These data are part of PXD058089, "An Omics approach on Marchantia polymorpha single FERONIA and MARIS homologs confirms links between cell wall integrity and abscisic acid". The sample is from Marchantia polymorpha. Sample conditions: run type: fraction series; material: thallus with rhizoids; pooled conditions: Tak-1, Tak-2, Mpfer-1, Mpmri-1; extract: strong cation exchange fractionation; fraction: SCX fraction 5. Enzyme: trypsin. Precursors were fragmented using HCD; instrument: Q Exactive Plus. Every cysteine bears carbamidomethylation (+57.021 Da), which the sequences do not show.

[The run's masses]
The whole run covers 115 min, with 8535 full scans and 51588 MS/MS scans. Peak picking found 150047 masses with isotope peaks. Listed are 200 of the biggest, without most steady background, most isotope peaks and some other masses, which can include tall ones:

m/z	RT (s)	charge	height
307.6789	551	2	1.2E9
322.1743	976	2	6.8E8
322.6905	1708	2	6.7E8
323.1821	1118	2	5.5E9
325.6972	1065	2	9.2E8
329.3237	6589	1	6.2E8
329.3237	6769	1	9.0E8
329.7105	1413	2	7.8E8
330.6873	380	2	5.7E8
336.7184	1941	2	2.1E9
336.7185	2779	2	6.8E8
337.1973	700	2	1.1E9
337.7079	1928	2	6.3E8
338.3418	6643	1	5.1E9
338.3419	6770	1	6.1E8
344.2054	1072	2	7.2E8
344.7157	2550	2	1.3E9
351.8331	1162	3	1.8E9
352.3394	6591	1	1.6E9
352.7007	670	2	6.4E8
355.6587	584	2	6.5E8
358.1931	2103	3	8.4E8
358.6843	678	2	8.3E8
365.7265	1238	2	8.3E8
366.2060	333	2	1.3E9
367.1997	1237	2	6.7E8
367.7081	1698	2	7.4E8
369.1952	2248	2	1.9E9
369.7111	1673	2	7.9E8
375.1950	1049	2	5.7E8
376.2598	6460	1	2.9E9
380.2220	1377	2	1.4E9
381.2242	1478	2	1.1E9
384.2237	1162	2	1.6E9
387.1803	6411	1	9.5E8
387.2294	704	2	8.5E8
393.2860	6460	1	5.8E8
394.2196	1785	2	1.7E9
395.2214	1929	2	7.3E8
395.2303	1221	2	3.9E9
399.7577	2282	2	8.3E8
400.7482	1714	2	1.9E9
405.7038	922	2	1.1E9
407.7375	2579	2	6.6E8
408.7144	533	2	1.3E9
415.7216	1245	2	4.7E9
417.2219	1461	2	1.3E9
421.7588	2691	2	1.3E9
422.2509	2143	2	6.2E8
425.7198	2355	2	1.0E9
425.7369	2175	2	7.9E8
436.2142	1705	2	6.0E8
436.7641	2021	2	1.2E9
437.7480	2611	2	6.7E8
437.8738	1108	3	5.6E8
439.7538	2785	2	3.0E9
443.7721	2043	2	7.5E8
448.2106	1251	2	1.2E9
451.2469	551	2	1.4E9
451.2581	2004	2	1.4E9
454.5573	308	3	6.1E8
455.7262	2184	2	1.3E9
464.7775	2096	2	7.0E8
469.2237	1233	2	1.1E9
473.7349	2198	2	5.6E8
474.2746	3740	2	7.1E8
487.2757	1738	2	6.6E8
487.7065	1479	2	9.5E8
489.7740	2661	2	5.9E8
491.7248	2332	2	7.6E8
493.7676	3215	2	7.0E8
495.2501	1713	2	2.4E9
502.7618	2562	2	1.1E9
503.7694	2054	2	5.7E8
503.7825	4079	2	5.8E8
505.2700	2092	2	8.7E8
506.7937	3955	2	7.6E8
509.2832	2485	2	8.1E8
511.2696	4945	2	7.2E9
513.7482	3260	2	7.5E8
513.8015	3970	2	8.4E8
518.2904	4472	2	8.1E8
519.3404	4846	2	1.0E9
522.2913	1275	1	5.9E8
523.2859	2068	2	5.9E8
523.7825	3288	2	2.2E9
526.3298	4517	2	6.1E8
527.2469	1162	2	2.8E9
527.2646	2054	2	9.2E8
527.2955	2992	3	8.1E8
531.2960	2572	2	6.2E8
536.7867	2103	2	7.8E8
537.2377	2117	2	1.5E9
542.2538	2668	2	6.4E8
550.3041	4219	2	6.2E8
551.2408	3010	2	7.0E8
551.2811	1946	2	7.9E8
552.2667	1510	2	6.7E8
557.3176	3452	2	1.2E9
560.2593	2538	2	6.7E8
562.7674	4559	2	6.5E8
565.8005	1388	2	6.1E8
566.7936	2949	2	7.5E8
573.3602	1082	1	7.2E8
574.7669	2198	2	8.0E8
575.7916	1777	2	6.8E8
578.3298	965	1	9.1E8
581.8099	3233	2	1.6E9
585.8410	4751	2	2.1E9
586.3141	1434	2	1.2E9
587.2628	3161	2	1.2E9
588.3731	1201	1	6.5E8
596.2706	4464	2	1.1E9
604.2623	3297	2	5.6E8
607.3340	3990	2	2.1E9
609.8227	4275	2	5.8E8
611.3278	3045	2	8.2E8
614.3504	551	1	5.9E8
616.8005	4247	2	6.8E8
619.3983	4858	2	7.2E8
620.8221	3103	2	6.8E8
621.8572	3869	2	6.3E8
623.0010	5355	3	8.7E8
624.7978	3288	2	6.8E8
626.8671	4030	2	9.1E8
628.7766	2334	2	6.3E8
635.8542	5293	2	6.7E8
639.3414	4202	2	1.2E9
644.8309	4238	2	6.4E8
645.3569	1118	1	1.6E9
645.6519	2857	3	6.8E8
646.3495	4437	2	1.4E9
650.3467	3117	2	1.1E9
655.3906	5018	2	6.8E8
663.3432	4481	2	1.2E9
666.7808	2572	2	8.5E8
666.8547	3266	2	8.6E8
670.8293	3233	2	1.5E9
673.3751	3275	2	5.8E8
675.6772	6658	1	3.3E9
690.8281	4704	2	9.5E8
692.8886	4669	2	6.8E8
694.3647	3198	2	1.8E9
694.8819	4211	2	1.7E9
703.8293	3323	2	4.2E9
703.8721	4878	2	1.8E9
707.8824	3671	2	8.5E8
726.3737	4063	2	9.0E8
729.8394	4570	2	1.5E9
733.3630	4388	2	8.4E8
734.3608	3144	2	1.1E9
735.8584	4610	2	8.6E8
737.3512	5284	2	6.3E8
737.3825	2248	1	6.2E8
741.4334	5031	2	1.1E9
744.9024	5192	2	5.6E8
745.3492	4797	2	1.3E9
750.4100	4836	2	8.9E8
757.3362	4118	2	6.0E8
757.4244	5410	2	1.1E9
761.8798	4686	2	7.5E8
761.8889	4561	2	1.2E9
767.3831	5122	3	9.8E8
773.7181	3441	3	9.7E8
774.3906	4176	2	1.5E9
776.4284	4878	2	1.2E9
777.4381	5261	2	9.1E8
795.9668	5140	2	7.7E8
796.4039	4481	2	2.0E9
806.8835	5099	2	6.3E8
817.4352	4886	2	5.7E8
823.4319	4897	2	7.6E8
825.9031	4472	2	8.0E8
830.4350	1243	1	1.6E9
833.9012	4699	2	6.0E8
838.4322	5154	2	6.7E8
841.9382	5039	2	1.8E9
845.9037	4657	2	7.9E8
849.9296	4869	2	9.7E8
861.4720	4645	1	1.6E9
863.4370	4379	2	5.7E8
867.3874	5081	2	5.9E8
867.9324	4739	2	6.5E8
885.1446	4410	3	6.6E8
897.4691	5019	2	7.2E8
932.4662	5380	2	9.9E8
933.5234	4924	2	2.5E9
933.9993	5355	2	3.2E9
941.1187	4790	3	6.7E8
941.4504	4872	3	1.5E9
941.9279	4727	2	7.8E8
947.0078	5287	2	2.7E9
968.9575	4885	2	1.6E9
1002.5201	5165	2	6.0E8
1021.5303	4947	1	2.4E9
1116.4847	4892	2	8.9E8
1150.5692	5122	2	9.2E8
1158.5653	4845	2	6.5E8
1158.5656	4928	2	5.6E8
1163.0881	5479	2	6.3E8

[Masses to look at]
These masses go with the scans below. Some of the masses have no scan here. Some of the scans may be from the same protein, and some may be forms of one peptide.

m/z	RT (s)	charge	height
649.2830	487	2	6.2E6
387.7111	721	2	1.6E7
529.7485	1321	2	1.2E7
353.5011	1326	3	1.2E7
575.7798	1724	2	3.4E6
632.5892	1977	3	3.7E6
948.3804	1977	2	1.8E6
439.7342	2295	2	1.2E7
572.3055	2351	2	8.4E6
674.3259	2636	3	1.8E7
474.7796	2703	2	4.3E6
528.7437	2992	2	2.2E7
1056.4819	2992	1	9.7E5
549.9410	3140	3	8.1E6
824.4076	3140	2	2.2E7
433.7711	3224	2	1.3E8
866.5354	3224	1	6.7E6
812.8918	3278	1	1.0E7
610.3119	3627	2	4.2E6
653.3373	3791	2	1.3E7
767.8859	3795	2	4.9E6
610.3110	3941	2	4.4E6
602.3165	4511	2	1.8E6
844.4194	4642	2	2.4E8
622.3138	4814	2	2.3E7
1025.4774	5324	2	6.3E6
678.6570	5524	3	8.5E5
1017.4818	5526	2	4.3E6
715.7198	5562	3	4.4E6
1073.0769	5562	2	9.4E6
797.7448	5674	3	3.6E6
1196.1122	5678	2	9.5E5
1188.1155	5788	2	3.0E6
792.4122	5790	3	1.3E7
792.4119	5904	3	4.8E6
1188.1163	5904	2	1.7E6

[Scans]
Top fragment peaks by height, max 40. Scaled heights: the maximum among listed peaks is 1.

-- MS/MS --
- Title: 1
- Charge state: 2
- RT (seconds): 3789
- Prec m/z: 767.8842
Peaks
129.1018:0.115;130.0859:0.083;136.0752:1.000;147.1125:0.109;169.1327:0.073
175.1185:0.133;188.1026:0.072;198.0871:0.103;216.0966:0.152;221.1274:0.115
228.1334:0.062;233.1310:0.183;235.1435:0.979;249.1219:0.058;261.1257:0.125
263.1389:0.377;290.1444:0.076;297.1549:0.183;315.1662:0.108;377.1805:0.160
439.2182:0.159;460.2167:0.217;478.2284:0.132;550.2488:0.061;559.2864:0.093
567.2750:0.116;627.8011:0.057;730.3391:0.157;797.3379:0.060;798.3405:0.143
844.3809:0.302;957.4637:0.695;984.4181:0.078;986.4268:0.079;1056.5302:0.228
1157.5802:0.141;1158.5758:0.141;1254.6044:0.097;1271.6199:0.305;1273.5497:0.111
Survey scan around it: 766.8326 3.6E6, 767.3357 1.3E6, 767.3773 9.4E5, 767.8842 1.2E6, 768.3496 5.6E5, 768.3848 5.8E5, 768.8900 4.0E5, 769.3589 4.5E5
Ions assigned: {"147.11": "y1 +K", "439.22": "y3 +YE", "567.28": "y4 +Q", "730.34": "y5 +Y", "844.38": "y6 +N", "957.46": "y7 +I", "1056.53": "y8 +V", "1157.58": "y9 +T", "1271.62": "y10 +N", "263.14": "b2 +YV", "377.18": "b3 +N", "478.23": "b4 +T", "129.10": "y1-H2O", "130.09": "y1-NH3", "550.25": "y4-NH3", "1254.60": "y10-NH3", "627.80": "y10-NH3++", "460.22": "b4-H2O", "559.29": "b5-H2O", "235.14": "a2", "188.10": "int. NT-CO", "198.09": "int. NT-H2O", "216.10": "int. NT", "228.13": "int. IN", "297.15": "int. VNT-H2O", "315.17": "int. VNT", "136.08": "immonium Y", "1158.58": "y9 isotope"}
Putative peptide: YVNTVINYQYEK selected as M+1
Confidence in the match: firm, 99%
Protein: Exocyst complex component Sec3 PIP2-binding N-terminal domain-containing protein (MARPO_0013s0072, A0A2R6XIA7)

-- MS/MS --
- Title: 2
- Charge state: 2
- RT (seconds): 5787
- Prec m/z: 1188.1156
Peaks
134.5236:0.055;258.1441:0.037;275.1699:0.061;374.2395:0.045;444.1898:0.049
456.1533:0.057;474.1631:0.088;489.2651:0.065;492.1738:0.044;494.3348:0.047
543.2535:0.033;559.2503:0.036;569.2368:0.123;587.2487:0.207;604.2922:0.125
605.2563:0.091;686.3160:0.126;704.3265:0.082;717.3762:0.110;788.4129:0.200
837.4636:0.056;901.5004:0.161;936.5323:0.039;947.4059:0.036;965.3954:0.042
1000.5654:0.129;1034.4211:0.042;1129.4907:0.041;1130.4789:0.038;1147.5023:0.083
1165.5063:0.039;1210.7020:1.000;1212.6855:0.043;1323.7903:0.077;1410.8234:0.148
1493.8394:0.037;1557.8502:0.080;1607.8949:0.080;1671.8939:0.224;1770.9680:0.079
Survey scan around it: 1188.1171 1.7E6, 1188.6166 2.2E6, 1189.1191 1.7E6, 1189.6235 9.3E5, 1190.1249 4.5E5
Ions assigned: {"275.17": "y2 +QK", "374.24": "y3 +V", "489.27": "y4 +D", "604.29": "y5 +D", "717.38": "y6 +I", "788.41": "y7 +A", "901.50": "y8 +L", "1000.57": "y9 +V", "1210.70": "y11 +PI", "1323.79": "y12 +I", "1410.82": "y13 +S", "1557.85": "y14 +M(+15.99)", "1671.89": "y15 +N", "1770.97": "y16 +V", "492.17": "b5", "605.26": "b6 +L", "704.33": "b7 +V", "965.40": "b9 +NM(+15.99)", "258.14": "y2-NH3", "1607.89": "y15-CH4SO", "474.16": "b5-H2O", "587.25": "b6-H2O", "686.32": "b7-H2O", "1034.42": "b10-H2O", "1147.50": "b11-H2O", "494.33": "int. PIVLA"}
Putative peptide: SMDGTLVNM(+15.99)SIPIVLAIDDVQK
Confidence in the match: firm, 99%
Protein: sulfate adenylyltransferase (AXG93_2767s1070, A0A176VUX1)

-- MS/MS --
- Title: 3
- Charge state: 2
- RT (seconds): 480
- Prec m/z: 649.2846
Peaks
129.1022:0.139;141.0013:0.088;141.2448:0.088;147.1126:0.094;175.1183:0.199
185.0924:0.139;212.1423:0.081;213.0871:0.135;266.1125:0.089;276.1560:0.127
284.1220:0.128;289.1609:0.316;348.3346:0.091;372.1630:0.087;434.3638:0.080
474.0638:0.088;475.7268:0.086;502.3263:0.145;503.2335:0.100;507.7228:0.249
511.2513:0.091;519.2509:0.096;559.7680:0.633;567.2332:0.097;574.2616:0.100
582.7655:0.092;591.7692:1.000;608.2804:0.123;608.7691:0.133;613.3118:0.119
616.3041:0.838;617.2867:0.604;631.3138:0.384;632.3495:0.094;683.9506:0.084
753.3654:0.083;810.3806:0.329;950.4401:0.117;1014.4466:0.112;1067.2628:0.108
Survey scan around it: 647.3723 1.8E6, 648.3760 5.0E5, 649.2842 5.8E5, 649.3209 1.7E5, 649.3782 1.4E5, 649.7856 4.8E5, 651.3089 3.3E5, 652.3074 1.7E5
Ions assigned: {"175.12": "y1 +R", "289.16": "y2 +N", "519.25": "y4 +TE", "616.30": "y5 +P", "753.37": "y6 +H", "810.38": "y7 +G", "1014.45": "y9 +GM(+15.99)", "507.72": "y9++", "591.77": "y11++ +PA", "213.09": "b2 +DP", "284.12": "b3 +A", "950.44": "y9-CH4SO", "475.73": "y9-CH4SO++", "559.77": "y11-CH4SO++", "582.77": "y11-H2O++", "266.11": "b3-H2O", "185.09": "a2", "617.29": "parent-CH4SO++", "567.23": "int. PAGM(+15.99)GH"}
Putative peptide: DPAGM(+15.99)GHPTENR
Confidence in the match: firm, 99%
Protein: sulfate adenylyltransferase (AXG93_2767s1070, A0A176VUX1)

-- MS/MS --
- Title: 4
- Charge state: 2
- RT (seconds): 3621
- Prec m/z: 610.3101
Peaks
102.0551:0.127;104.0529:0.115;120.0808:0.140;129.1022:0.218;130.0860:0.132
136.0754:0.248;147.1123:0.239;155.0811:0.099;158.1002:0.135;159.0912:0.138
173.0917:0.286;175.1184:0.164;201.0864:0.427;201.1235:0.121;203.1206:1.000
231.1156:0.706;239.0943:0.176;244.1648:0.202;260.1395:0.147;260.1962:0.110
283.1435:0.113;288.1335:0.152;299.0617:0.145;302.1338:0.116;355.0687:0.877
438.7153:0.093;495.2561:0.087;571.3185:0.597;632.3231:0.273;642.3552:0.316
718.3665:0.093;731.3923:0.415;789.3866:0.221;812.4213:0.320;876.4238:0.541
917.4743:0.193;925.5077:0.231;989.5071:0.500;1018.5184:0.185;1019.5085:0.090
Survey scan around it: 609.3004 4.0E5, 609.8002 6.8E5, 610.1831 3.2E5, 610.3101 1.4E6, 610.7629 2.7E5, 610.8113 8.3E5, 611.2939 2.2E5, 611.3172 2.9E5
Ions assigned: {"175.12": "y1 +R", "571.32": "y5", "642.36": "y6 +A", "789.39": "y7 +M(+15.99)", "876.42": "y8 +S", "438.72": "y8++", "989.51": "y9 +L", "495.26": "y9++", "231.12": "b2 +MV", "812.42": "y8-CH4SO", "925.51": "y9-CH4SO", "203.12": "a2", "155.08": "int. PG", "201.12": "int. LS", "102.06": "immonium E", "104.05": "immonium M"}
Putative peptide: MVLSM(+15.99)APGLER
Confidence in the match: firm, 99%
Protein: sulfate adenylyltransferase (AXG93_2767s1070, A0A176VUX1)

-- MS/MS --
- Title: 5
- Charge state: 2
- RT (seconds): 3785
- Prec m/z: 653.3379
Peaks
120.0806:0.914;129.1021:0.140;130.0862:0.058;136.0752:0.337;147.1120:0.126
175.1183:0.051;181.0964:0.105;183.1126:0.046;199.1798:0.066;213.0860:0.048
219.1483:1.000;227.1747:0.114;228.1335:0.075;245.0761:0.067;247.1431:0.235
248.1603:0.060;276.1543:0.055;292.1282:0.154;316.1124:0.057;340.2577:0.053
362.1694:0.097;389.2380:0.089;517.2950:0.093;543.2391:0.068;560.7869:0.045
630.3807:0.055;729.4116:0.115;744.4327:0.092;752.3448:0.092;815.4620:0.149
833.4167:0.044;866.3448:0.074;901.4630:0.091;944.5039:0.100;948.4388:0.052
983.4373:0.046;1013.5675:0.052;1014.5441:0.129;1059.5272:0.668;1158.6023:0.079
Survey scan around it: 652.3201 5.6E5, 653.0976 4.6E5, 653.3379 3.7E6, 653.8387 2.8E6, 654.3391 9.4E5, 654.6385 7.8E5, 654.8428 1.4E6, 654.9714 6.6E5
Ions assigned: {"147.11": "y1 +K", "276.15": "y2 +E", "389.24": "y3 +I", "517.30": "y4 +Q", "630.38": "y5 +L", "815.46": "y7 +AN", "944.50": "y8 +E", "1059.53": "y9 +D", "1158.60": "y10 +V", "247.14": "b2 +FV", "362.17": "b3 +D", "129.10": "y1-H2O", "130.09": "y1-NH3", "219.15": "a2", "228.13": "int. NL", "245.08": "int. DE", "316.11": "int. DEA", "120.08": "immonium F"}
Putative peptide: FVDEANLQIEK
Confidence in the match: firm, 99%
Protein: Exocyst complex component Sec3 PIP2-binding N-terminal domain-containing protein (MARPO_0013s0072, A0A2R6XIA7)

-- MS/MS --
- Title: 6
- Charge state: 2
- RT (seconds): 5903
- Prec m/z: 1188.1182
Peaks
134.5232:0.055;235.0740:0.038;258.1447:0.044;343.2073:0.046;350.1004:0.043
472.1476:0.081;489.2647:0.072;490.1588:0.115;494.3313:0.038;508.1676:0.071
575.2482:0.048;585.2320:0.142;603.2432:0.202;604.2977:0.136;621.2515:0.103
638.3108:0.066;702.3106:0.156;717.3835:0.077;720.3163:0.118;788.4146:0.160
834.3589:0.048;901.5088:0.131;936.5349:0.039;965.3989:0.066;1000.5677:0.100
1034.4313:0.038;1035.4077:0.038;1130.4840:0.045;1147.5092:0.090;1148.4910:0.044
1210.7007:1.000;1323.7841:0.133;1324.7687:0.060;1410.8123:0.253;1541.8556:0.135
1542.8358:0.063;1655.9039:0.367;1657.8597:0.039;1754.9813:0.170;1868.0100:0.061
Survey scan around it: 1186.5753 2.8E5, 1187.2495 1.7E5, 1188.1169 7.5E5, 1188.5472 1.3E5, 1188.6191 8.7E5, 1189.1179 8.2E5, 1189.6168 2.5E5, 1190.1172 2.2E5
Same precursor as scan 2, but 2 min later. A modification may sit on another residue here, which would move the fragments between the two sites. Shared peaks include that scan's y5, y6, y7, y8, y9, y11, y12 and y13.
Ions assigned: {"489.26": "y4", "604.30": "y5 +D", "717.38": "y6 +I", "788.41": "y7 +A", "901.51": "y8 +L", "1000.57": "y9 +V", "1210.70": "y11 +PI", "1323.78": "y12 +I", "1410.81": "y13 +S", "1541.86": "y14 +M", "1655.90": "y15 +N", "1754.98": "y16 +V", "235.07": "b2 +SM(+15.99)", "350.10": "b3 +D", "508.17": "b5 +GT", "621.25": "b6 +L", "720.32": "b7 +V", "834.36": "b8 +N", "965.40": "b9 +M", "258.14": "y2-NH3", "490.16": "b5-H2O", "603.24": "b6-H2O", "702.31": "b7-H2O", "1034.43": "b10-H2O", "1035.41": "b10-NH3", "1147.51": "b11-H2O", "1148.49": "b11-NH3", "494.33": "int. PIVLA"}
Putative peptide: SM(+15.99)DGTLVNMSIPIVLAIDDVQK
Confidence in the match: firm, 99%
Protein: sulfate adenylyltransferase (AXG93_2767s1070, A0A176VUX1)

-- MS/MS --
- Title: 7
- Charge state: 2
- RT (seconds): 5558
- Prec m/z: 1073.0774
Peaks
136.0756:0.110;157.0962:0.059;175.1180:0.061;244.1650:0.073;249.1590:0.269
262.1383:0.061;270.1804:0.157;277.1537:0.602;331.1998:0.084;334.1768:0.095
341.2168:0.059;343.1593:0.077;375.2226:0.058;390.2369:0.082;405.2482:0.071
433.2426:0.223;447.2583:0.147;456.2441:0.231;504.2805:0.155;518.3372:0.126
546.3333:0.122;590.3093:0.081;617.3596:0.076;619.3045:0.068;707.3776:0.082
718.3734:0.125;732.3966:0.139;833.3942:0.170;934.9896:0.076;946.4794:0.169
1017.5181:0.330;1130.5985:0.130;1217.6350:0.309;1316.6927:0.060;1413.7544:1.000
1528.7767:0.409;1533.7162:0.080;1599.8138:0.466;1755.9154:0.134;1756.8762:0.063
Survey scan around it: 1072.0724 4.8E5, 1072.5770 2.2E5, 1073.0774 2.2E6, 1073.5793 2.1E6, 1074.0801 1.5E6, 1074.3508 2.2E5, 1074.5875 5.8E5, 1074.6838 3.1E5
Ions assigned: {"262.14": "y2 +DK", "375.22": "y3 +L", "590.31": "y5 +SQ", "718.37": "y6 +Q", "833.39": "y7 +D", "946.48": "y8 +L", "1017.52": "y9 +A", "1130.60": "y10 +L", "1217.64": "y11 +S", "1316.69": "y12 +V", "1413.75": "y13 +P", "707.38": "y13++", "1528.78": "y14 +D", "1599.81": "y15 +A", "1755.92": "y17 +GV", "934.99": "y18++ +I", "277.15": "b2 +IY", "390.24": "b3 +I", "447.26": "b4 +G", "546.33": "b5 +V", "617.36": "b6 +A", "732.40": "b7 +D", "249.16": "a2", "157.10": "int. GV", "270.18": "int. IGV", "334.18": "int. YIG", "341.22": "int. IGVA", "343.16": "int. GVAD", "433.24": "int. YIGV", "136.08": "immonium Y"}
Putative peptide: IYIGVADPVSLALDQSQLDK
Confidence in the match: firm, 99%
Protein: NAD(P)H-quinone oxidoreductase subunit M, chloroplastic (AXG93_4776s1130, A0A176VSD7)

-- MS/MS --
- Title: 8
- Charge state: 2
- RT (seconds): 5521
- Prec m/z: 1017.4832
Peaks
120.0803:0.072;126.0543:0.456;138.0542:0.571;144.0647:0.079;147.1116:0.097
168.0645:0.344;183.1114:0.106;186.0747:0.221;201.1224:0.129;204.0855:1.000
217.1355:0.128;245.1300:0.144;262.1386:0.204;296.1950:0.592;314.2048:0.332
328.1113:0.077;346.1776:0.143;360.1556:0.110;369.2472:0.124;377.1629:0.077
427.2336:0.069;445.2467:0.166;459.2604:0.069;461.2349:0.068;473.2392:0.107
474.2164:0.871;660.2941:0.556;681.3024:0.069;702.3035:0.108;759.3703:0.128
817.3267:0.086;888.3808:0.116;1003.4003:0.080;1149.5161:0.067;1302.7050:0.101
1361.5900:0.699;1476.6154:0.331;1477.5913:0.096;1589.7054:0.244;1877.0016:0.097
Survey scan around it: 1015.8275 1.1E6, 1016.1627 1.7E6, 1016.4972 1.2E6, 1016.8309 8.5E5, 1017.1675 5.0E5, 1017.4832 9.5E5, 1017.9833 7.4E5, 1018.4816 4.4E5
Ions assigned: {"147.11": "y1 +K", "262.14": "y2 +D", "377.16": "y3 +D", "474.22": "y4 +P", "660.29": "y5 +W", "759.37": "y6 +V", "1149.52": "y9 +NEF", "1361.59": "y11 +PD", "681.30": "y11++", "1476.62": "y12 +D", "1589.71": "y13 +L", "201.12": "b2 +VT", "314.20": "b3 +L", "445.25": "b4 +M", "183.11": "b2-H2O", "296.20": "b3-H2O", "427.23": "b4-H2O", "217.14": "int. LM-CO", "245.13": "int. LM", "328.11": "int. DPD", "346.18": "int. TLM", "360.16": "int. MLD", "459.26": "int. TLML", "473.24": "int. LMLD", "702.30": "int. PDNEFV", "120.08": "immonium F"}
Putative peptide: VTLMLDPDNEFVWPDDK
Confidence in the match: firm, 99%
Protein: NAD(P)H-quinone oxidoreductase subunit M, chloroplastic (AXG93_4776s1130, A0A176VSD7)

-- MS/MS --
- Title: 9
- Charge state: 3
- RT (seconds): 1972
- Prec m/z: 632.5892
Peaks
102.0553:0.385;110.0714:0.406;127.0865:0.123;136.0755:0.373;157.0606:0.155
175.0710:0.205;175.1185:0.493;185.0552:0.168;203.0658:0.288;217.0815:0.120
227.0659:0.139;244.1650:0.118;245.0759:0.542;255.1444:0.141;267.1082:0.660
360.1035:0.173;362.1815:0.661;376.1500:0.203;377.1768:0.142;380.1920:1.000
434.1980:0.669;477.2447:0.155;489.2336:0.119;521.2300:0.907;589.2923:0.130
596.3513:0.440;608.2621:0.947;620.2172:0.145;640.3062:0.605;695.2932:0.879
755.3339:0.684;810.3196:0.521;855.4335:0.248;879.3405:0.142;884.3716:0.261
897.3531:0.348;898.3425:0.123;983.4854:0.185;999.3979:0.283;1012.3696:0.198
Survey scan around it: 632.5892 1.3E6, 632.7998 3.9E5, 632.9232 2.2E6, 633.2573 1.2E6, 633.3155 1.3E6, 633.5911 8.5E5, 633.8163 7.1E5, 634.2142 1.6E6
Ions assigned: {"175.12": "y1 +R", "377.18": "y3 +SD", "434.20": "y4 +G", "521.23": "y5 +S", "608.26": "y6 +S", "695.29": "y7 +S", "810.32": "y8 +D", "897.35": "y9 +S", "1012.37": "y10 +D", "267.11": "b2 +HE", "380.19": "b3 +L", "477.24": "b4 +P", "640.31": "b5 +Y", "755.33": "b6 +D", "884.37": "b7 +E", "999.40": "b8 +D", "879.34": "y9-H2O", "620.22": "y12-NH3++", "362.18": "b3-H2O", "157.06": "int. SS-H2O", "175.07": "int. SS", "185.06": "int. DS-H2O", "203.07": "int. DS", "217.08": "int. DE-CO", "227.07": "int. DE-H2O", "245.08": "int. DE", "360.10": "int. DED", "376.15": "int. PYD", "489.23": "int. LPYD", "102.06": "immonium E", "110.07": "immonium H", "136.08": "immonium Y"}
Putative peptide: HELPYDEDSDSSSGSDR
Confidence in the match: firm, 99%
Protein: Hemimethylated DNA-binding domain-containing protein (AXG93_436s1180, A0A176VCJ2)

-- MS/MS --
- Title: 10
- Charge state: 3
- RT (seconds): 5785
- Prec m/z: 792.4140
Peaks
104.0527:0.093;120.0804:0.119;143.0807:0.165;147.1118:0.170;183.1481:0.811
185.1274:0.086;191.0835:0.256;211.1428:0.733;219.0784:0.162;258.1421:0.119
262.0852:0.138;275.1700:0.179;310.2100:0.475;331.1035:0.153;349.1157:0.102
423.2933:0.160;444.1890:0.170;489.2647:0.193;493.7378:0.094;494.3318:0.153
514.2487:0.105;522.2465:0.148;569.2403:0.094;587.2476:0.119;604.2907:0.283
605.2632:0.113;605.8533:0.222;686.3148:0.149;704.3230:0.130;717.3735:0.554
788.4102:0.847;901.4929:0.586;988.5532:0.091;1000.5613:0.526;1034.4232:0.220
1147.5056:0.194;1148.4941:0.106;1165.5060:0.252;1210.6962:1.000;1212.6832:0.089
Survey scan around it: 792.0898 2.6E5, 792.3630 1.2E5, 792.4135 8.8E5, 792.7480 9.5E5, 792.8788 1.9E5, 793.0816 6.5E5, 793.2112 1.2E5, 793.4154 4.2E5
Same neutral mass as scan 6, in a different charge state, but 2 min earlier. A modification may sit on another residue here, which would move the fragments between the two sites. The peaks in common include that scan's y4, y5, y6, y7, y8, y9 and y11.
Ions assigned: {"147.11": "y1 +K", "275.17": "y2 +Q", "489.26": "y4 +DV", "604.29": "y5 +D", "717.37": "y6 +I", "788.41": "y7 +A", "901.49": "y8 +L", "1000.56": "y9 +V", "1210.70": "y11 +PI", "605.85": "y11++", "219.08": "b2 +SM", "704.32": "b7", "1165.51": "b11", "258.14": "y2-NH3", "587.25": "b6-H2O", "686.31": "b7-H2O", "1034.42": "b10-H2O", "1147.51": "b11-H2O", "1148.49": "b11-NH3", "191.08": "a2", "183.15": "int. IP-CO", "185.13": "int. LA", "211.14": "int. IP", "262.09": "int. NM(+15.99)", "310.21": "int. PIV", "331.10": "int. NM(+15.99)S-H2O", "349.12": "int. NM(+15.99)S", "423.29": "int. IPIV", "494.33": "int. PIVLA", "104.05": "immonium M"}
Putative peptide: SMDGTLVNM(+15.99)SIPIVLAIDDVQK
Confidence in the match: firm, 99%
Protein: sulfate adenylyltransferase (AXG93_2767s1070, A0A176VUX1)

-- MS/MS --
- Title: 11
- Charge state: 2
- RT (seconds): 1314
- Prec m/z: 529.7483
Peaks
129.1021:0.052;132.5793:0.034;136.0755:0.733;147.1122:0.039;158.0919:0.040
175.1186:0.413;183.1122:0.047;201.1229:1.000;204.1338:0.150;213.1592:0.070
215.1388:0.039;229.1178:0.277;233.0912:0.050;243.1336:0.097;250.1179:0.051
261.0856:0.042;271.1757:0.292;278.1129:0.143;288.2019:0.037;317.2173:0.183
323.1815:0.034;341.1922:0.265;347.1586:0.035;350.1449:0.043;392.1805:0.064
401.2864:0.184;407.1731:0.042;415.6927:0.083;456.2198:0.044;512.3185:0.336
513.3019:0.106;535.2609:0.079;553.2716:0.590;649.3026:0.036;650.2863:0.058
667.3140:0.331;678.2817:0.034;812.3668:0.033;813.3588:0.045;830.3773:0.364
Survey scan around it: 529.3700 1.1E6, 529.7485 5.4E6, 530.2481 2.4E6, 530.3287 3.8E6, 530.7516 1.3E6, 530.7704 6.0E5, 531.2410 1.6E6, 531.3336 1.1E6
Ions assigned: {"147.11": "y1 +K", "204.13": "y2 +G", "341.19": "y3 +H", "456.22": "y4 +D", "553.27": "y5 +P", "667.31": "y6 +N", "830.38": "y7 +Y", "415.69": "y7++", "229.12": "b2 +DL", "392.18": "b3 +Y", "129.10": "y1-H2O", "323.18": "y3-H2O", "535.26": "y5-H2O", "649.30": "y6-H2O", "650.29": "y6-NH3", "812.37": "y7-H2O", "201.12": "a2", "250.12": "int. YN-CO", "278.11": "int. YN", "350.14": "int. PDH", "136.08": "immonium Y"}
Putative peptide: DLYNPDHGK
Confidence in the match: firm, 99%
Protein: sulfate adenylyltransferase (AXG93_2767s1070, A0A176VUX1)

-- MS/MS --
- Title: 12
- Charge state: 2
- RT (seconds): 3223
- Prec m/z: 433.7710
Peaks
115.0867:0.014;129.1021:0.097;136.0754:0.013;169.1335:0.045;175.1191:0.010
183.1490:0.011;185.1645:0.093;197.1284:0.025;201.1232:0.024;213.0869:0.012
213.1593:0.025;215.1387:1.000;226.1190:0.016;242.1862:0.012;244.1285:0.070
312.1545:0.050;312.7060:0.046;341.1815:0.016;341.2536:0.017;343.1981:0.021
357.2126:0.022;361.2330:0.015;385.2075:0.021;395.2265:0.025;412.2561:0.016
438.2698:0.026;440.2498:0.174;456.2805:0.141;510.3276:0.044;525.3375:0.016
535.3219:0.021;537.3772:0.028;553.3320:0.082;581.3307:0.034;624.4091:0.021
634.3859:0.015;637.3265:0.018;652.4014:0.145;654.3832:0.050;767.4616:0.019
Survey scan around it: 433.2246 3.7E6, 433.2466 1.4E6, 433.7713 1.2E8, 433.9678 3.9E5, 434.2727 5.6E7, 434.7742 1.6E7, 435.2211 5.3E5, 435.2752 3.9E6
Ions assigned: {"215.14": "y2 +PV", "654.38": "y6", "767.46": "y7 +L", "213.16": "b2 +VL", "341.25": "b3 +K", "456.28": "b4 +D", "553.33": "b5 +P", "652.40": "b6 +V", "197.13": "y2-H2O", "438.27": "b4-H2O", "535.32": "b5-H2O", "634.39": "b6-H2O", "185.16": "a2", "525.34": "a5", "624.41": "a6", "213.09": "int. DP", "242.19": "int. LK", "244.13": "int. KD", "312.15": "int. DPV", "341.18": "int. KDP", "357.21": "int. LKD", "440.25": "int. KDPV"}
Putative peptide: VLKDPVPV
Confidence in the match: firm, 99%
Protein: sulfate adenylyltransferase (AXG93_2767s1070, A0A176VUX1)

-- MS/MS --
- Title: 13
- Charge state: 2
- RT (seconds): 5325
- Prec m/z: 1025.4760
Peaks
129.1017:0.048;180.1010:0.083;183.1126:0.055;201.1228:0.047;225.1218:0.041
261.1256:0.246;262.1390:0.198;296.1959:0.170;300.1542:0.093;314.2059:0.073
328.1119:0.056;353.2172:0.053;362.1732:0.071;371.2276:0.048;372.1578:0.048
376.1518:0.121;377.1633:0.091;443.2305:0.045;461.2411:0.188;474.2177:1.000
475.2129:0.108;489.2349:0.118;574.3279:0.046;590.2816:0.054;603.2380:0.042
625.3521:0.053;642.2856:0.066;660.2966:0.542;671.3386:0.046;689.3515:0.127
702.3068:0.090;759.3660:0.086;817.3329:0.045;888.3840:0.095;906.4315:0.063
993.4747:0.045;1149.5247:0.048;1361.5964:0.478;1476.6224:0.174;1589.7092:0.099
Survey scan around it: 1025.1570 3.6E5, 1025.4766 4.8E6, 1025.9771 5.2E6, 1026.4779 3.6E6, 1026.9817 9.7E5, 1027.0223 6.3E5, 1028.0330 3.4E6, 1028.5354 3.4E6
Against scan 8, this peptide measures about 15.99 Da heavier. The peaks in common include scan 8's y3, y4, y5, y6, y9, y11, y12 and y13. Shifted by that mass: scan 8's b4 to 461.24.
Ions assigned: {"262.14": "y2 +DK", "377.16": "y3 +D", "474.22": "y4 +P", "660.30": "y5 +W", "759.37": "y6 +V", "906.43": "y7 +F", "1149.52": "y9 +NE", "1361.60": "y11 +PD", "1476.62": "y12 +D", "1589.71": "y13 +L", "201.12": "b2 +VT", "314.21": "b3 +L", "461.24": "b4 +M(+15.99)", "574.33": "b5 +L", "689.35": "b6 +D", "129.10": "y1-H2O", "642.29": "y5-H2O", "183.11": "b2-H2O", "296.20": "b3-H2O", "443.23": "b4-H2O", "625.35": "b6-CH4SO", "671.34": "b6-H2O", "993.47": "parent-CH4SO++", "261.13": "int. LM(+15.99)", "328.11": "int. DPD", "362.17": "int. TLM(+15.99)", "376.15": "int. M(+15.99)LD", "489.23": "int. LM(+15.99)LD", "603.24": "int. PDNEF", "702.31": "int. PDNEFV"}
Putative peptide: VTLM(+15.99)LDPDNEFVWPDDK
Confidence in the match: firm, 99%
Protein: NAD(P)H-quinone oxidoreductase subunit M, chloroplastic (AXG93_4776s1130, A0A176VSD7)

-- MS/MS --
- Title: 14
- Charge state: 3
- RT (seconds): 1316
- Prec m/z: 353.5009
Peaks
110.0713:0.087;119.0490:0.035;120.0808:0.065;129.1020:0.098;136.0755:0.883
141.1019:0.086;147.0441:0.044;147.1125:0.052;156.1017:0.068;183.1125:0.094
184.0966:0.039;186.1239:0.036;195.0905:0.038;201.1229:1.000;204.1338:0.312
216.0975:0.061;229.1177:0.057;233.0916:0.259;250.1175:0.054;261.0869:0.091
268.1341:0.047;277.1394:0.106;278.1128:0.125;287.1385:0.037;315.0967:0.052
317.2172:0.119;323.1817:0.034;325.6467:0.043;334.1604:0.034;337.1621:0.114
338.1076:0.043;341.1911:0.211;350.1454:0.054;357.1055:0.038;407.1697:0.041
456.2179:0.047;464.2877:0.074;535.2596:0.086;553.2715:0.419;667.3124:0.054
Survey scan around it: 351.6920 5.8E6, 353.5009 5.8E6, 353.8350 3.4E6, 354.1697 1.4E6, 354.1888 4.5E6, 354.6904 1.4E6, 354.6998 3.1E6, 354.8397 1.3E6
The same neutral mass as scan 11, in a different charge state and at about the same time. Recurring here: scan 11's b2, y1, y2, y3, y4, y5 and y6.
Ions assigned: {"147.11": "y1 +K", "204.13": "y2 +G", "341.19": "y3 +H", "456.22": "y4 +D", "553.27": "y5 +P", "277.14": "y5++", "667.31": "y6 +N", "334.16": "y6++", "229.12": "b2 +DL", "129.10": "y1-H2O", "186.12": "y2-H2O", "323.18": "y3-H2O", "535.26": "y5-H2O", "268.13": "y5-H2O++", "325.65": "y6-NH3++", "201.12": "a2", "250.12": "int. YN-CO", "278.11": "int. YN", "350.15": "int. PDH", "407.17": "int. PDHG", "110.07": "immonium H", "136.08": "immonium Y"}
Putative peptide: DLYNPDHGK
Confidence in the match: firm, 99%
Protein: sulfate adenylyltransferase (AXG93_2767s1070, A0A176VUX1)

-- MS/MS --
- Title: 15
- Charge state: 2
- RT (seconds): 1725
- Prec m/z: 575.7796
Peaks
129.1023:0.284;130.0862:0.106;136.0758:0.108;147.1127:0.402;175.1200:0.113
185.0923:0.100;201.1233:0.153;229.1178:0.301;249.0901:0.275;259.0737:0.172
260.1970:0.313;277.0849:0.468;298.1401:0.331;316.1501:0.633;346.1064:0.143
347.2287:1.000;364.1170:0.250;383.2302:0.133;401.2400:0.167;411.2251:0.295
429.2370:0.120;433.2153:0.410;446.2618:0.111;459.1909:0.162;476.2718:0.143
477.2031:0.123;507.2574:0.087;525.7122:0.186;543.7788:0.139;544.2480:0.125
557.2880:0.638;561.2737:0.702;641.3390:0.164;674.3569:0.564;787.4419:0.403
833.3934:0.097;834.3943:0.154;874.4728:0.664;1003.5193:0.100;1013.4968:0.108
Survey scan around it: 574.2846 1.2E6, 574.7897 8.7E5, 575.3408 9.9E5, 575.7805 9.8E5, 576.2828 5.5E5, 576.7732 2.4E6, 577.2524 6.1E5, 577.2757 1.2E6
Ions assigned: {"175.12": "y1 +R", "433.22": "y4 +GNS", "561.27": "y5 +Q", "674.36": "y6 +I", "787.44": "y7 +L", "874.47": "y8 +S", "1003.52": "y9 +E", "277.08": "b2 +M(+15.99)E", "364.12": "b3 +S", "477.20": "b4 +L", "544.25": "y5-NH3", "259.07": "b2-H2O", "346.11": "b3-H2O", "459.19": "b4-H2O", "249.09": "a2", "543.78": "parent-CH4SO++", "201.12": "int. SL"}
Putative peptide: M(+15.99)ESLIQGNSR
Confidence in the match: firm, 99%
Protein: Exocyst complex component Sec3 PIP2-binding N-terminal domain-containing protein (MARPO_0013s0072, A0A2R6XIA7)

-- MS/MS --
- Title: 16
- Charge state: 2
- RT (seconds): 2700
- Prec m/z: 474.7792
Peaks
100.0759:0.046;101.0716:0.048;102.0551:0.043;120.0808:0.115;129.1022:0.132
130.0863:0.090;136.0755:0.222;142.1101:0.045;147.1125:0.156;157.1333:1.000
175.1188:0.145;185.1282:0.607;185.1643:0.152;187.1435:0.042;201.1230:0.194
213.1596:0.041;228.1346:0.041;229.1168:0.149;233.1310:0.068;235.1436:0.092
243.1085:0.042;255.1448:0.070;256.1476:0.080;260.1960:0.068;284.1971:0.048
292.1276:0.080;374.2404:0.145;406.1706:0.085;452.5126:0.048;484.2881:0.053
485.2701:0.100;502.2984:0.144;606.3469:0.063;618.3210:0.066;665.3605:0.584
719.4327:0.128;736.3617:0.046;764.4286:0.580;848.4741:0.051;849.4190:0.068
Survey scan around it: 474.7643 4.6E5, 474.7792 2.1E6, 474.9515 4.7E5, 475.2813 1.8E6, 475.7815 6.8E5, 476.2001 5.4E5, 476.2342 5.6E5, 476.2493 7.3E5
Ions assigned: {"147.11": "y1 +K", "260.20": "y2 +L", "374.24": "y3 +N", "502.30": "y4 +Q", "665.36": "y5 +Y", "764.43": "y6 +V", "185.13": "b2 +AL", "284.20": "b3 +V", "129.10": "y1-H2O", "130.09": "y1-NH3", "484.29": "y4-H2O", "485.27": "y4-NH3", "157.13": "a2", "185.16": "int. LV-CO", "213.16": "int. LV", "228.13": "int. NL", "243.11": "int. QN", "292.13": "int. YQ", "406.17": "int. YQN", "101.07": "immonium Q", "136.08": "immonium Y"}
Putative peptide: ALVYQNLK
Confidence in the match: firm, 99%
Protein: Hemimethylated DNA-binding domain-containing protein (AXG93_436s1180, A0A176VCJ2)

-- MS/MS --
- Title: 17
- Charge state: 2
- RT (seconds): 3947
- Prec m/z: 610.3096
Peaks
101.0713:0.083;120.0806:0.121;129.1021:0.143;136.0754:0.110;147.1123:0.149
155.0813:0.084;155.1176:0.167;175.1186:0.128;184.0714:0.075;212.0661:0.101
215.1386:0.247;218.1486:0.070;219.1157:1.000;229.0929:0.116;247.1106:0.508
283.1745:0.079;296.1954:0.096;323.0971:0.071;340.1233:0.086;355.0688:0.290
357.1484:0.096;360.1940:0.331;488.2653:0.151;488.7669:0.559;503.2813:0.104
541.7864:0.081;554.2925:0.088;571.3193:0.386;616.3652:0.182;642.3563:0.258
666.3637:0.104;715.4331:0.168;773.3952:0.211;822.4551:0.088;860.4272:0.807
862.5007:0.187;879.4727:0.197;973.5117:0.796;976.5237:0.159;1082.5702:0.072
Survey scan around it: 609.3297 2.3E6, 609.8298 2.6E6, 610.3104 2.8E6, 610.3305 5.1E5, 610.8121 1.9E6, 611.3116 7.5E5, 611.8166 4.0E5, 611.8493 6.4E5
Same precursor as scan 4, but 5 min later. A modification may sit on another residue here, which would move the fragments between the two sites. Shared peaks include that scan's y1, y5 and y6.
Ions assigned: {"175.12": "y1 +R", "571.32": "y5", "642.36": "y6 +A", "773.40": "y7 +M", "860.43": "y8 +S", "973.51": "y9 +L", "247.11": "b2 +M(+15.99)V", "360.19": "b3 +L", "554.29": "y5-NH3", "296.20": "b3-CH4SO", "219.12": "a2", "155.08": "int. PG"}
Putative peptide: M(+15.99)VLSMAPGLER
Confidence in the match: firm, 99%
Protein: sulfate adenylyltransferase (AXG93_2767s1070, A0A176VUX1)

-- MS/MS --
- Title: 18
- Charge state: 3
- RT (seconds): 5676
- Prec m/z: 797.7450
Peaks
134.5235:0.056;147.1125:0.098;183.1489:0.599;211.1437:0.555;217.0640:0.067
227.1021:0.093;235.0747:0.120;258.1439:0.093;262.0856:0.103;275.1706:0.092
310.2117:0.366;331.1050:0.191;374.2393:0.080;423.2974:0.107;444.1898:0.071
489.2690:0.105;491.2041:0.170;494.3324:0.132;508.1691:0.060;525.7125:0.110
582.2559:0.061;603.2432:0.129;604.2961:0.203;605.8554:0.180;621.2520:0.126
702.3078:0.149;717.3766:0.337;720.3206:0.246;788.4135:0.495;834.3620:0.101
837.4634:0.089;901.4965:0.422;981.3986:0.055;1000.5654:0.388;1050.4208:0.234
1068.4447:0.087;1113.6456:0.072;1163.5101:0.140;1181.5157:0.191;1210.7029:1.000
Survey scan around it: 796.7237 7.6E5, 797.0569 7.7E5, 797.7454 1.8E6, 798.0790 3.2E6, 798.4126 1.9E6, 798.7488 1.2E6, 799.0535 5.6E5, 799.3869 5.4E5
Compared with scan 6, this peptide measures about 15.99 Da heavier. Recurring here: that scan's b8, y4, y5, y6, y7, y8, y9 and y11. Moved by the same mass: that scan's b9 to 981.40.
Ions assigned: {"147.11": "y1 +K", "275.17": "y2 +Q", "374.24": "y3 +V", "489.27": "y4 +D", "604.30": "y5 +D", "717.38": "y6 +I", "788.41": "y7 +A", "901.50": "y8 +L", "1000.57": "y9 +V", "1113.65": "y10 +I", "1210.70": "y11 +P", "605.86": "y11++", "235.07": "b2 +SM(+15.99)", "508.17": "b5 +DGT", "621.25": "b6 +L", "720.32": "b7 +V", "834.36": "b8 +N", "981.40": "b9 +M(+15.99)", "1181.52": "b11 +SI", "258.14": "y2-NH3", "217.06": "b2-H2O", "603.24": "b6-H2O", "702.31": "b7-H2O", "1050.42": "b10-H2O", "1163.51": "b11-H2O", "183.15": "int. IP-CO", "211.14": "int. IP", "262.09": "int. NM(+15.99)", "310.21": "int. PIV", "423.30": "int. IPIV", "494.33": "int. PIVLA"}
Putative peptide: SM(+15.99)DGTLVNM(+15.99)SIPIVLAIDDVQK
Confidence in the match: firm, 99%
Protein: sulfate adenylyltransferase (AXG93_2767s1070, A0A176VUX1)

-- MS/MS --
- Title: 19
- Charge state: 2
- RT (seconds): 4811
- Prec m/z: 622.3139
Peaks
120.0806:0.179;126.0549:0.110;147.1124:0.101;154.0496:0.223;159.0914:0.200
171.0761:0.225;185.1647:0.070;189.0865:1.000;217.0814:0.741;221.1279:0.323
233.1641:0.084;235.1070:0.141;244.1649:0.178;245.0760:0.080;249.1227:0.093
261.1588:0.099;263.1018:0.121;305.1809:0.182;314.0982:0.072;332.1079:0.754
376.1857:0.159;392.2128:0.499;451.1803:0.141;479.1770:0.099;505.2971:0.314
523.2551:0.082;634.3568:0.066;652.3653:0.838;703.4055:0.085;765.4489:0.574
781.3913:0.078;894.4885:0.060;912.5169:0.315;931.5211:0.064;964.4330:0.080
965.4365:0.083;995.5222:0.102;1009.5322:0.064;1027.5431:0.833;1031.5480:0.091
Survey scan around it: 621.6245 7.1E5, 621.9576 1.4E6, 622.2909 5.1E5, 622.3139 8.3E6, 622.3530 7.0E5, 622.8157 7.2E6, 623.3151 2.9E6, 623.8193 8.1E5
Ions assigned: {"147.11": "y1 +K", "305.18": "y3 +GT", "392.21": "y4 +S", "505.30": "y5 +I", "652.37": "y6 +F", "765.45": "y7 +L", "912.52": "y8 +F", "1027.54": "y9 +D", "217.08": "b2 +SE", "332.11": "b3 +D", "479.18": "b4 +F", "634.36": "y6-H2O", "1009.53": "y9-H2O", "314.10": "b3-H2O", "189.09": "a2", "451.18": "a4", "233.16": "int. FL-CO", "235.11": "int. DF-CO", "245.08": "int. ED", "261.16": "int. FL", "263.10": "int. DF", "376.19": "int. DFL", "523.26": "int. DFLF", "120.08": "immonium F"}
Putative peptide: SEDFLFISGTK
Confidence in the match: firm, 99%
Protein: sulfate adenylyltransferase (AXG93_2767s1070, A0A176VUX1)

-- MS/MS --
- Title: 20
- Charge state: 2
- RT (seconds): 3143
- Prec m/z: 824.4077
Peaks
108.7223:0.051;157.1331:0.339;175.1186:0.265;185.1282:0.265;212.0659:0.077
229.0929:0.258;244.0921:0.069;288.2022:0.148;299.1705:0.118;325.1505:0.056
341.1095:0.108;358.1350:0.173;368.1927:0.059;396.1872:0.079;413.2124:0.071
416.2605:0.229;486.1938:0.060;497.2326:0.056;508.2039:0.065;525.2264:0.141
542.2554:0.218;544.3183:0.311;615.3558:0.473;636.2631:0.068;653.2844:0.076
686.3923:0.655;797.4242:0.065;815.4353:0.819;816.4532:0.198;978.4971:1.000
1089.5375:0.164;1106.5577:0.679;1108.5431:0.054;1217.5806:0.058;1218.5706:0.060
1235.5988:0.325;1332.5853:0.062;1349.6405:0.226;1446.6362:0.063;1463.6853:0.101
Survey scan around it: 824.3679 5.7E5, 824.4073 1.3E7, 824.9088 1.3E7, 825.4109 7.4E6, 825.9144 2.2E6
Ions assigned: {"175.12": "y1 +R", "288.20": "y2 +L", "416.26": "y3 +Q", "544.32": "y4 +Q", "615.36": "y5 +A", "686.39": "y6 +A", "815.44": "y7 +E", "978.50": "y8 +Y", "1106.56": "y9 +Q", "1235.60": "y10 +E", "1349.64": "y11 +N", "1463.69": "y12 +N", "185.13": "b2 +AL", "299.17": "b3 +N", "413.21": "b4 +N", "542.26": "b5 +E", "797.42": "y7-H2O", "1089.54": "y9-NH3", "1217.58": "y10-H2O", "1218.57": "y10-NH3", "396.19": "b4-NH3", "525.23": "b5-NH3", "653.28": "b6-NH3", "157.13": "a2", "229.09": "int. NN", "244.09": "int. NE", "358.14": "int. NNE", "486.19": "int. NNEQ"}
Putative peptide: ALNNEQYEAAQQLR
Confidence in the match: firm, 99%
Protein: Hemimethylated DNA-binding domain-containing protein (AXG93_436s1180, A0A176VCJ2)

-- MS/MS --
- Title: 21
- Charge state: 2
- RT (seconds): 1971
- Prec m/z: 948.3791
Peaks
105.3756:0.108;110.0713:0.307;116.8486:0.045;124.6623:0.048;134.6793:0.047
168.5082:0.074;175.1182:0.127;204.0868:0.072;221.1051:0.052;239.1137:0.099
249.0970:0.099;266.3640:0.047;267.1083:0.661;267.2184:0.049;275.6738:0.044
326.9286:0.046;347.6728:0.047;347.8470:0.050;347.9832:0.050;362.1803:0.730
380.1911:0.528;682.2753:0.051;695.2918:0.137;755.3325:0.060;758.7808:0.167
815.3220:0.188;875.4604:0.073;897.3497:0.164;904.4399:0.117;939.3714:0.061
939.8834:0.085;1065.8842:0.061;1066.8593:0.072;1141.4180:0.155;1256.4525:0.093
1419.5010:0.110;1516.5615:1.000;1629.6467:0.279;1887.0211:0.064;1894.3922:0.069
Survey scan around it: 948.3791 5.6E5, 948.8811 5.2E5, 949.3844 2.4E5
Same neutral mass as scan 9, in a different charge state and at about the same time. Shared peaks include that scan's b2, b3, b6, y1, y7 and y9.
Ions assigned: {"175.12": "y1 +R", "695.29": "y7", "897.35": "y9 +SD", "1141.42": "y11 +ED", "1256.45": "y12 +D", "1419.50": "y13 +Y", "1516.56": "y14 +P", "758.78": "y14++", "1629.65": "y15 +L", "815.32": "y15++", "267.11": "b2 +HE", "380.19": "b3 +L", "755.33": "b6 +PYD", "249.10": "b2-H2O", "362.18": "b3-H2O", "239.11": "a2", "939.37": "parent-H2O++", "110.07": "immonium H"}
Putative peptide: HELPYDEDSDSSSGSDR
Confidence in the match: firm, 99%
Protein: Hemimethylated DNA-binding domain-containing protein (AXG93_436s1180, A0A176VCJ2)

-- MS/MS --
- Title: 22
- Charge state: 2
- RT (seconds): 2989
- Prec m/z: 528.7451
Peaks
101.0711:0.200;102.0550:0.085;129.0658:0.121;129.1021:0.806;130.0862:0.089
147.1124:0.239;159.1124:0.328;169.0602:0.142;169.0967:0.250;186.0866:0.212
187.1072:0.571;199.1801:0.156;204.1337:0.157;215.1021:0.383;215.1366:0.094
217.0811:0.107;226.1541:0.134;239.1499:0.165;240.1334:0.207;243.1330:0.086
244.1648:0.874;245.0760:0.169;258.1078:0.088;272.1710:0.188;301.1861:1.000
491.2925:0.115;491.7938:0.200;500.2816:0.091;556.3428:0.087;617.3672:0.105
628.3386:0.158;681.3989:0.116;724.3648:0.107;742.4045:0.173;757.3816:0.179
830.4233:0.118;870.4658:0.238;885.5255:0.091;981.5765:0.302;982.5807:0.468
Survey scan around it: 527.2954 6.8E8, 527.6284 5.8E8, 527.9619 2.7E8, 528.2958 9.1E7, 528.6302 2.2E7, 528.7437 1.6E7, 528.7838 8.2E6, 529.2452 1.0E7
Ions assigned: {"147.11": "y1 +K", "244.16": "y2 +P", "724.36": "y6", "186.09": "b2 +GQ", "129.10": "y1-H2O", "130.09": "y1-NH3", "226.15": "y2-H2O", "169.06": "b2-NH3", "101.07": "immonium Q"}
Putative peptide: GQM(+15.99)AFFDPK
Confidence in the match: firm, 99%
Protein: sulfate adenylyltransferase (AXG93_2767s1070, A0A176VUX1)

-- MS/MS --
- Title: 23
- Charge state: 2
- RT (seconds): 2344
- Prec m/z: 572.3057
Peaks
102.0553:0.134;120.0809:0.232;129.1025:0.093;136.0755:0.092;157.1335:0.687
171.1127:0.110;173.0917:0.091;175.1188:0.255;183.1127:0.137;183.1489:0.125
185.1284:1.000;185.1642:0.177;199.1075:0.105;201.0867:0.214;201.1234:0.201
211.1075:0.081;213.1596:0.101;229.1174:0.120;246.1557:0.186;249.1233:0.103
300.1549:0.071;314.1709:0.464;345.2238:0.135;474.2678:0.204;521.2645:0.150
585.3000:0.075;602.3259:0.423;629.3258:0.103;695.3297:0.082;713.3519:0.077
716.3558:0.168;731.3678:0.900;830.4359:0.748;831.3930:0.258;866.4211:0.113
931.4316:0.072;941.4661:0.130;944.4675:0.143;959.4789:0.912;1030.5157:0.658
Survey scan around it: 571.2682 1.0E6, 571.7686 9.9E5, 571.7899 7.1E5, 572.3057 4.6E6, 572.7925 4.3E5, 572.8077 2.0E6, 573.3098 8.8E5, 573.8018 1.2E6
Ions assigned: {"175.12": "y1 +R", "246.16": "y2 +A", "345.22": "y3 +V", "474.27": "y4 +E", "602.33": "y5 +Q", "731.37": "y6 +E", "830.44": "y7 +V", "959.48": "y8 +E", "1030.52": "y9 +A", "185.13": "b2 +IA", "314.17": "b3 +E", "585.30": "y5-NH3", "713.35": "y6-H2O", "941.47": "y8-H2O", "157.13": "a2", "171.11": "int. VA", "173.09": "int. AE-CO", "201.09": "int. AE", "201.12": "int. EV-CO", "211.11": "int. EV-H2O", "229.12": "int. EV", "300.15": "int. AEV", "102.06": "immonium E"}
Putative peptide: IAEVEQEVAR
Confidence in the match: firm, 99%
Protein: Hemimethylated DNA-binding domain-containing protein (AXG93_436s1180, A0A176VCJ2)

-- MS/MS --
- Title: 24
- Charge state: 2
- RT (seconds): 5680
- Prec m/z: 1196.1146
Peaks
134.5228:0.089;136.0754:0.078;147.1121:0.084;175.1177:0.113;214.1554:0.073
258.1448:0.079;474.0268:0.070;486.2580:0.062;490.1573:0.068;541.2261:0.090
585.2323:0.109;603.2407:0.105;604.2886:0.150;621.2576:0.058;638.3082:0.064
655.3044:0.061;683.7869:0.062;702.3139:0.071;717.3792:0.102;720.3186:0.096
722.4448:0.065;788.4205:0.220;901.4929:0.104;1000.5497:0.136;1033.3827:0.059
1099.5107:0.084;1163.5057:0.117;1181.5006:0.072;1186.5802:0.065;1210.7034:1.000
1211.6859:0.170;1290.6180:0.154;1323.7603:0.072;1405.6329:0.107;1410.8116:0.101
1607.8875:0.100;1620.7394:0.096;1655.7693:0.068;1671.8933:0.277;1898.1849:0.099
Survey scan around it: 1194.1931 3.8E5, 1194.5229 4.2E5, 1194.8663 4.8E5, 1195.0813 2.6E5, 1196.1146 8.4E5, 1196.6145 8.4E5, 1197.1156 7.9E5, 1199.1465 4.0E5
The same neutral mass as scan 18, in a different charge state and at about the same time. Recurring here: scan 18's b11, y1, y5, y6, y7, y8, y9 and y11.
Ions assigned: {"147.11": "y1 +K", "604.29": "y5", "717.38": "y6 +I", "788.42": "y7 +A", "901.49": "y8 +L", "1000.55": "y9 +V", "1210.70": "y11 +PI", "1323.76": "y12 +I", "1410.81": "y13 +S", "1671.89": "y15 +NM(+15.99)", "621.26": "b6", "720.32": "b7 +V", "1181.50": "b11", "258.14": "y2-NH3", "1607.89": "y15-CH4SO", "490.16": "b5-H2O", "603.24": "b6-H2O", "702.31": "b7-H2O", "1163.51": "b11-H2O"}
Putative peptide: SM(+15.99)DGTLVNM(+15.99)SIPIVLAIDDVQK
Confidence in the match: good, 90%
Protein: sulfate adenylyltransferase (AXG93_2767s1070, A0A176VUX1)

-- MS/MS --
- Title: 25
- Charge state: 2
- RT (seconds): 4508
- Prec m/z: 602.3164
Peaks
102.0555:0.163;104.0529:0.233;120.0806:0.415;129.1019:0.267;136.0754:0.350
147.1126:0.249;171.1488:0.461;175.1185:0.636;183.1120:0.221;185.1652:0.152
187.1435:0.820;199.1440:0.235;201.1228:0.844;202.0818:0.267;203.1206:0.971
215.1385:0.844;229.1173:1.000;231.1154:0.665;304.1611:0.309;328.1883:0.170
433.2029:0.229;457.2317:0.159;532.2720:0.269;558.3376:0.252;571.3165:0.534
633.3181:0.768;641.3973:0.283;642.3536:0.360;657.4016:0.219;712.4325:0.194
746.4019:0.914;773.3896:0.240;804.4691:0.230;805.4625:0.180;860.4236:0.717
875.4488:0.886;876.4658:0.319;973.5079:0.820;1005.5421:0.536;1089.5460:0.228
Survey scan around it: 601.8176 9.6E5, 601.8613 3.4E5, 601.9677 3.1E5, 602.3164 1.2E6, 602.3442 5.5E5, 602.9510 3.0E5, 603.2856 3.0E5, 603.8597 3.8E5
Compared with scan 17, the neutral mass is about 15.99 Da lighter. The peaks in common include that scan's y1, y5, y6, y7, y8 and y9.
Ions assigned: {"175.12": "y1 +R", "304.16": "y2 +E", "571.32": "y5 +PGL", "642.35": "y6 +A", "773.39": "y7 +M", "860.42": "y8 +S", "973.51": "y9 +L", "231.12": "b2 +MV", "457.23": "y4-NH3", "203.12": "a2", "102.06": "immonium E", "104.05": "immonium M"}
Putative peptide: MVLSMAPGLER
Confidence in the match: firm, 99%
Protein: sulfate adenylyltransferase (AXG93_2767s1070, A0A176VUX1)
Likely co-fragmented peptide: LDVELTVEER, 2+, precursor 601.82. Ions: b2 229.12, y3 433.20, y4 532.27, y5 633.32, y6 746.40

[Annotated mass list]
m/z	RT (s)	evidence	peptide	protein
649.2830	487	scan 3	DPAGM(+15.99)GHPTENR	sulfate adenylyltransferase (A0A176VUX1)
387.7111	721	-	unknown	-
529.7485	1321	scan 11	DLYNPDHGK	sulfate adenylyltransferase (A0A176VUX1)
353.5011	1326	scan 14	DLYNPDHGK	sulfate adenylyltransferase (A0A176VUX1)
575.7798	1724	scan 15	M(+15.99)ESLIQGNSR	Exocyst complex component Sec3 PIP2-binding N-terminal domain-containing protein (A0A2R6XIA7)
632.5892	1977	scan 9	HELPYDEDSDSSSGSDR	Hemimethylated DNA-binding domain-containing protein (A0A176VCJ2)
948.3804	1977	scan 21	HELPYDEDSDSSSGSDR	Hemimethylated DNA-binding domain-containing protein (A0A176VCJ2)
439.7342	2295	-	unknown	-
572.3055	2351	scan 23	IAEVEQEVAR	Hemimethylated DNA-binding domain-containing protein (A0A176VCJ2)
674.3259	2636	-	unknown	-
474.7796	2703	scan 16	ALVYQNLK	Hemimethylated DNA-binding domain-containing protein (A0A176VCJ2)
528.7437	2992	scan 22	GQM(+15.99)AFFDPK	sulfate adenylyltransferase (A0A176VUX1)
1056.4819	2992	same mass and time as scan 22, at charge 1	GQM(+15.99)AFFDPK	sulfate adenylyltransferase (A0A176VUX1)
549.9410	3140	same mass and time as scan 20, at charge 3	ALNNEQYEAAQQLR	Hemimethylated DNA-binding domain-containing protein (A0A176VCJ2)
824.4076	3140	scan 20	ALNNEQYEAAQQLR	Hemimethylated DNA-binding domain-containing protein (A0A176VCJ2)
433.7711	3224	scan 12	VLKDPVPV	sulfate adenylyltransferase (A0A176VUX1)
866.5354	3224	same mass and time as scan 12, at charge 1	VLKDPVPV	sulfate adenylyltransferase (A0A176VUX1)
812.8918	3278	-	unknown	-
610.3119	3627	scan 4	MVLSM(+15.99)APGLER	sulfate adenylyltransferase (A0A176VUX1)
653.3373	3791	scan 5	FVDEANLQIEK	Exocyst complex component Sec3 PIP2-binding N-terminal domain-containing protein (A0A2R6XIA7)
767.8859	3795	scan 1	YVNTVINYQYEK selected as M+1	Exocyst complex component Sec3 PIP2-binding N-terminal domain-containing protein (A0A2R6XIA7)
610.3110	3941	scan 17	M(+15.99)VLSMAPGLER	sulfate adenylyltransferase (A0A176VUX1)
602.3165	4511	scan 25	MVLSMAPGLER	sulfate adenylyltransferase (A0A176VUX1)
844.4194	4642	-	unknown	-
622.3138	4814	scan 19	SEDFLFISGTK	sulfate adenylyltransferase (A0A176VUX1)
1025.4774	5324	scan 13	VTLM(+15.99)LDPDNEFVWPDDK	NAD(P)H-quinone oxidoreductase subunit M, chloroplastic (A0A176VSD7)
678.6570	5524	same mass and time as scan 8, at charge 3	VTLMLDPDNEFVWPDDK	NAD(P)H-quinone oxidoreductase subunit M, chloroplastic (A0A176VSD7)
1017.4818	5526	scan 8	VTLMLDPDNEFVWPDDK	NAD(P)H-quinone oxidoreductase subunit M, chloroplastic (A0A176VSD7)
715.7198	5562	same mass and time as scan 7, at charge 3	IYIGVADPVSLALDQSQLDK	NAD(P)H-quinone oxidoreductase subunit M, chloroplastic (A0A176VSD7)
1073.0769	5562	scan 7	IYIGVADPVSLALDQSQLDK	NAD(P)H-quinone oxidoreductase subunit M, chloroplastic (A0A176VSD7)
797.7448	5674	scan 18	SM(+15.99)DGTLVNM(+15.99)SIPIVLAIDDVQK	sulfate adenylyltransferase (A0A176VUX1)
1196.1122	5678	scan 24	SM(+15.99)DGTLVNM(+15.99)SIPIVLAIDDVQK	sulfate adenylyltransferase (A0A176VUX1)
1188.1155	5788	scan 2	SMDGTLVNM(+15.99)SIPIVLAIDDVQK	sulfate adenylyltransferase (A0A176VUX1)
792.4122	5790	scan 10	SMDGTLVNM(+15.99)SIPIVLAIDDVQK	sulfate adenylyltransferase (A0A176VUX1)
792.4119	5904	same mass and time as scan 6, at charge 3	SM(+15.99)DGTLVNMSIPIVLAIDDVQK	sulfate adenylyltransferase (A0A176VUX1)
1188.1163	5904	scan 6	SM(+15.99)DGTLVNMSIPIVLAIDDVQK	sulfate adenylyltransferase (A0A176VUX1)

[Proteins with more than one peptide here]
- Scans 1, 5 and 15: 3 peptides of Exocyst complex component Sec3 PIP2-binding N-terminal domain-containing protein (MARPO_0013s0072, A0A2R6XIA7). These scans cover residues 653-663, 687-696 and 768-779 of its 887 residues.
- Scans 2, 3, 4, 6, 10, 11, 12, 14, 17, 18, 19, 22, 24 and 25: 7 peptides of sulfate adenylyltransferase (AXG93_2767s1070, A0A176VUX1). These scans cover residues 158-179, 388-419, 435-443, 445-455 and 505-512 of its 512 residues.
- Scans 7, 8 and 13: 2 peptides of NAD(P)H-quinone oxidoreductase subunit M, chloroplastic (AXG93_4776s1130, A0A176VSD7). These scans cover residues 131-167 of its 243 residues.
- Scans 9, 16, 20, 21 and 23: 4 peptides of Hemimethylated DNA-binding domain-containing protein (AXG93_436s1180, A0A176VCJ2). These scans cover residues 139-152, 155-164, 226-233 and 350-366 of its 366 residues.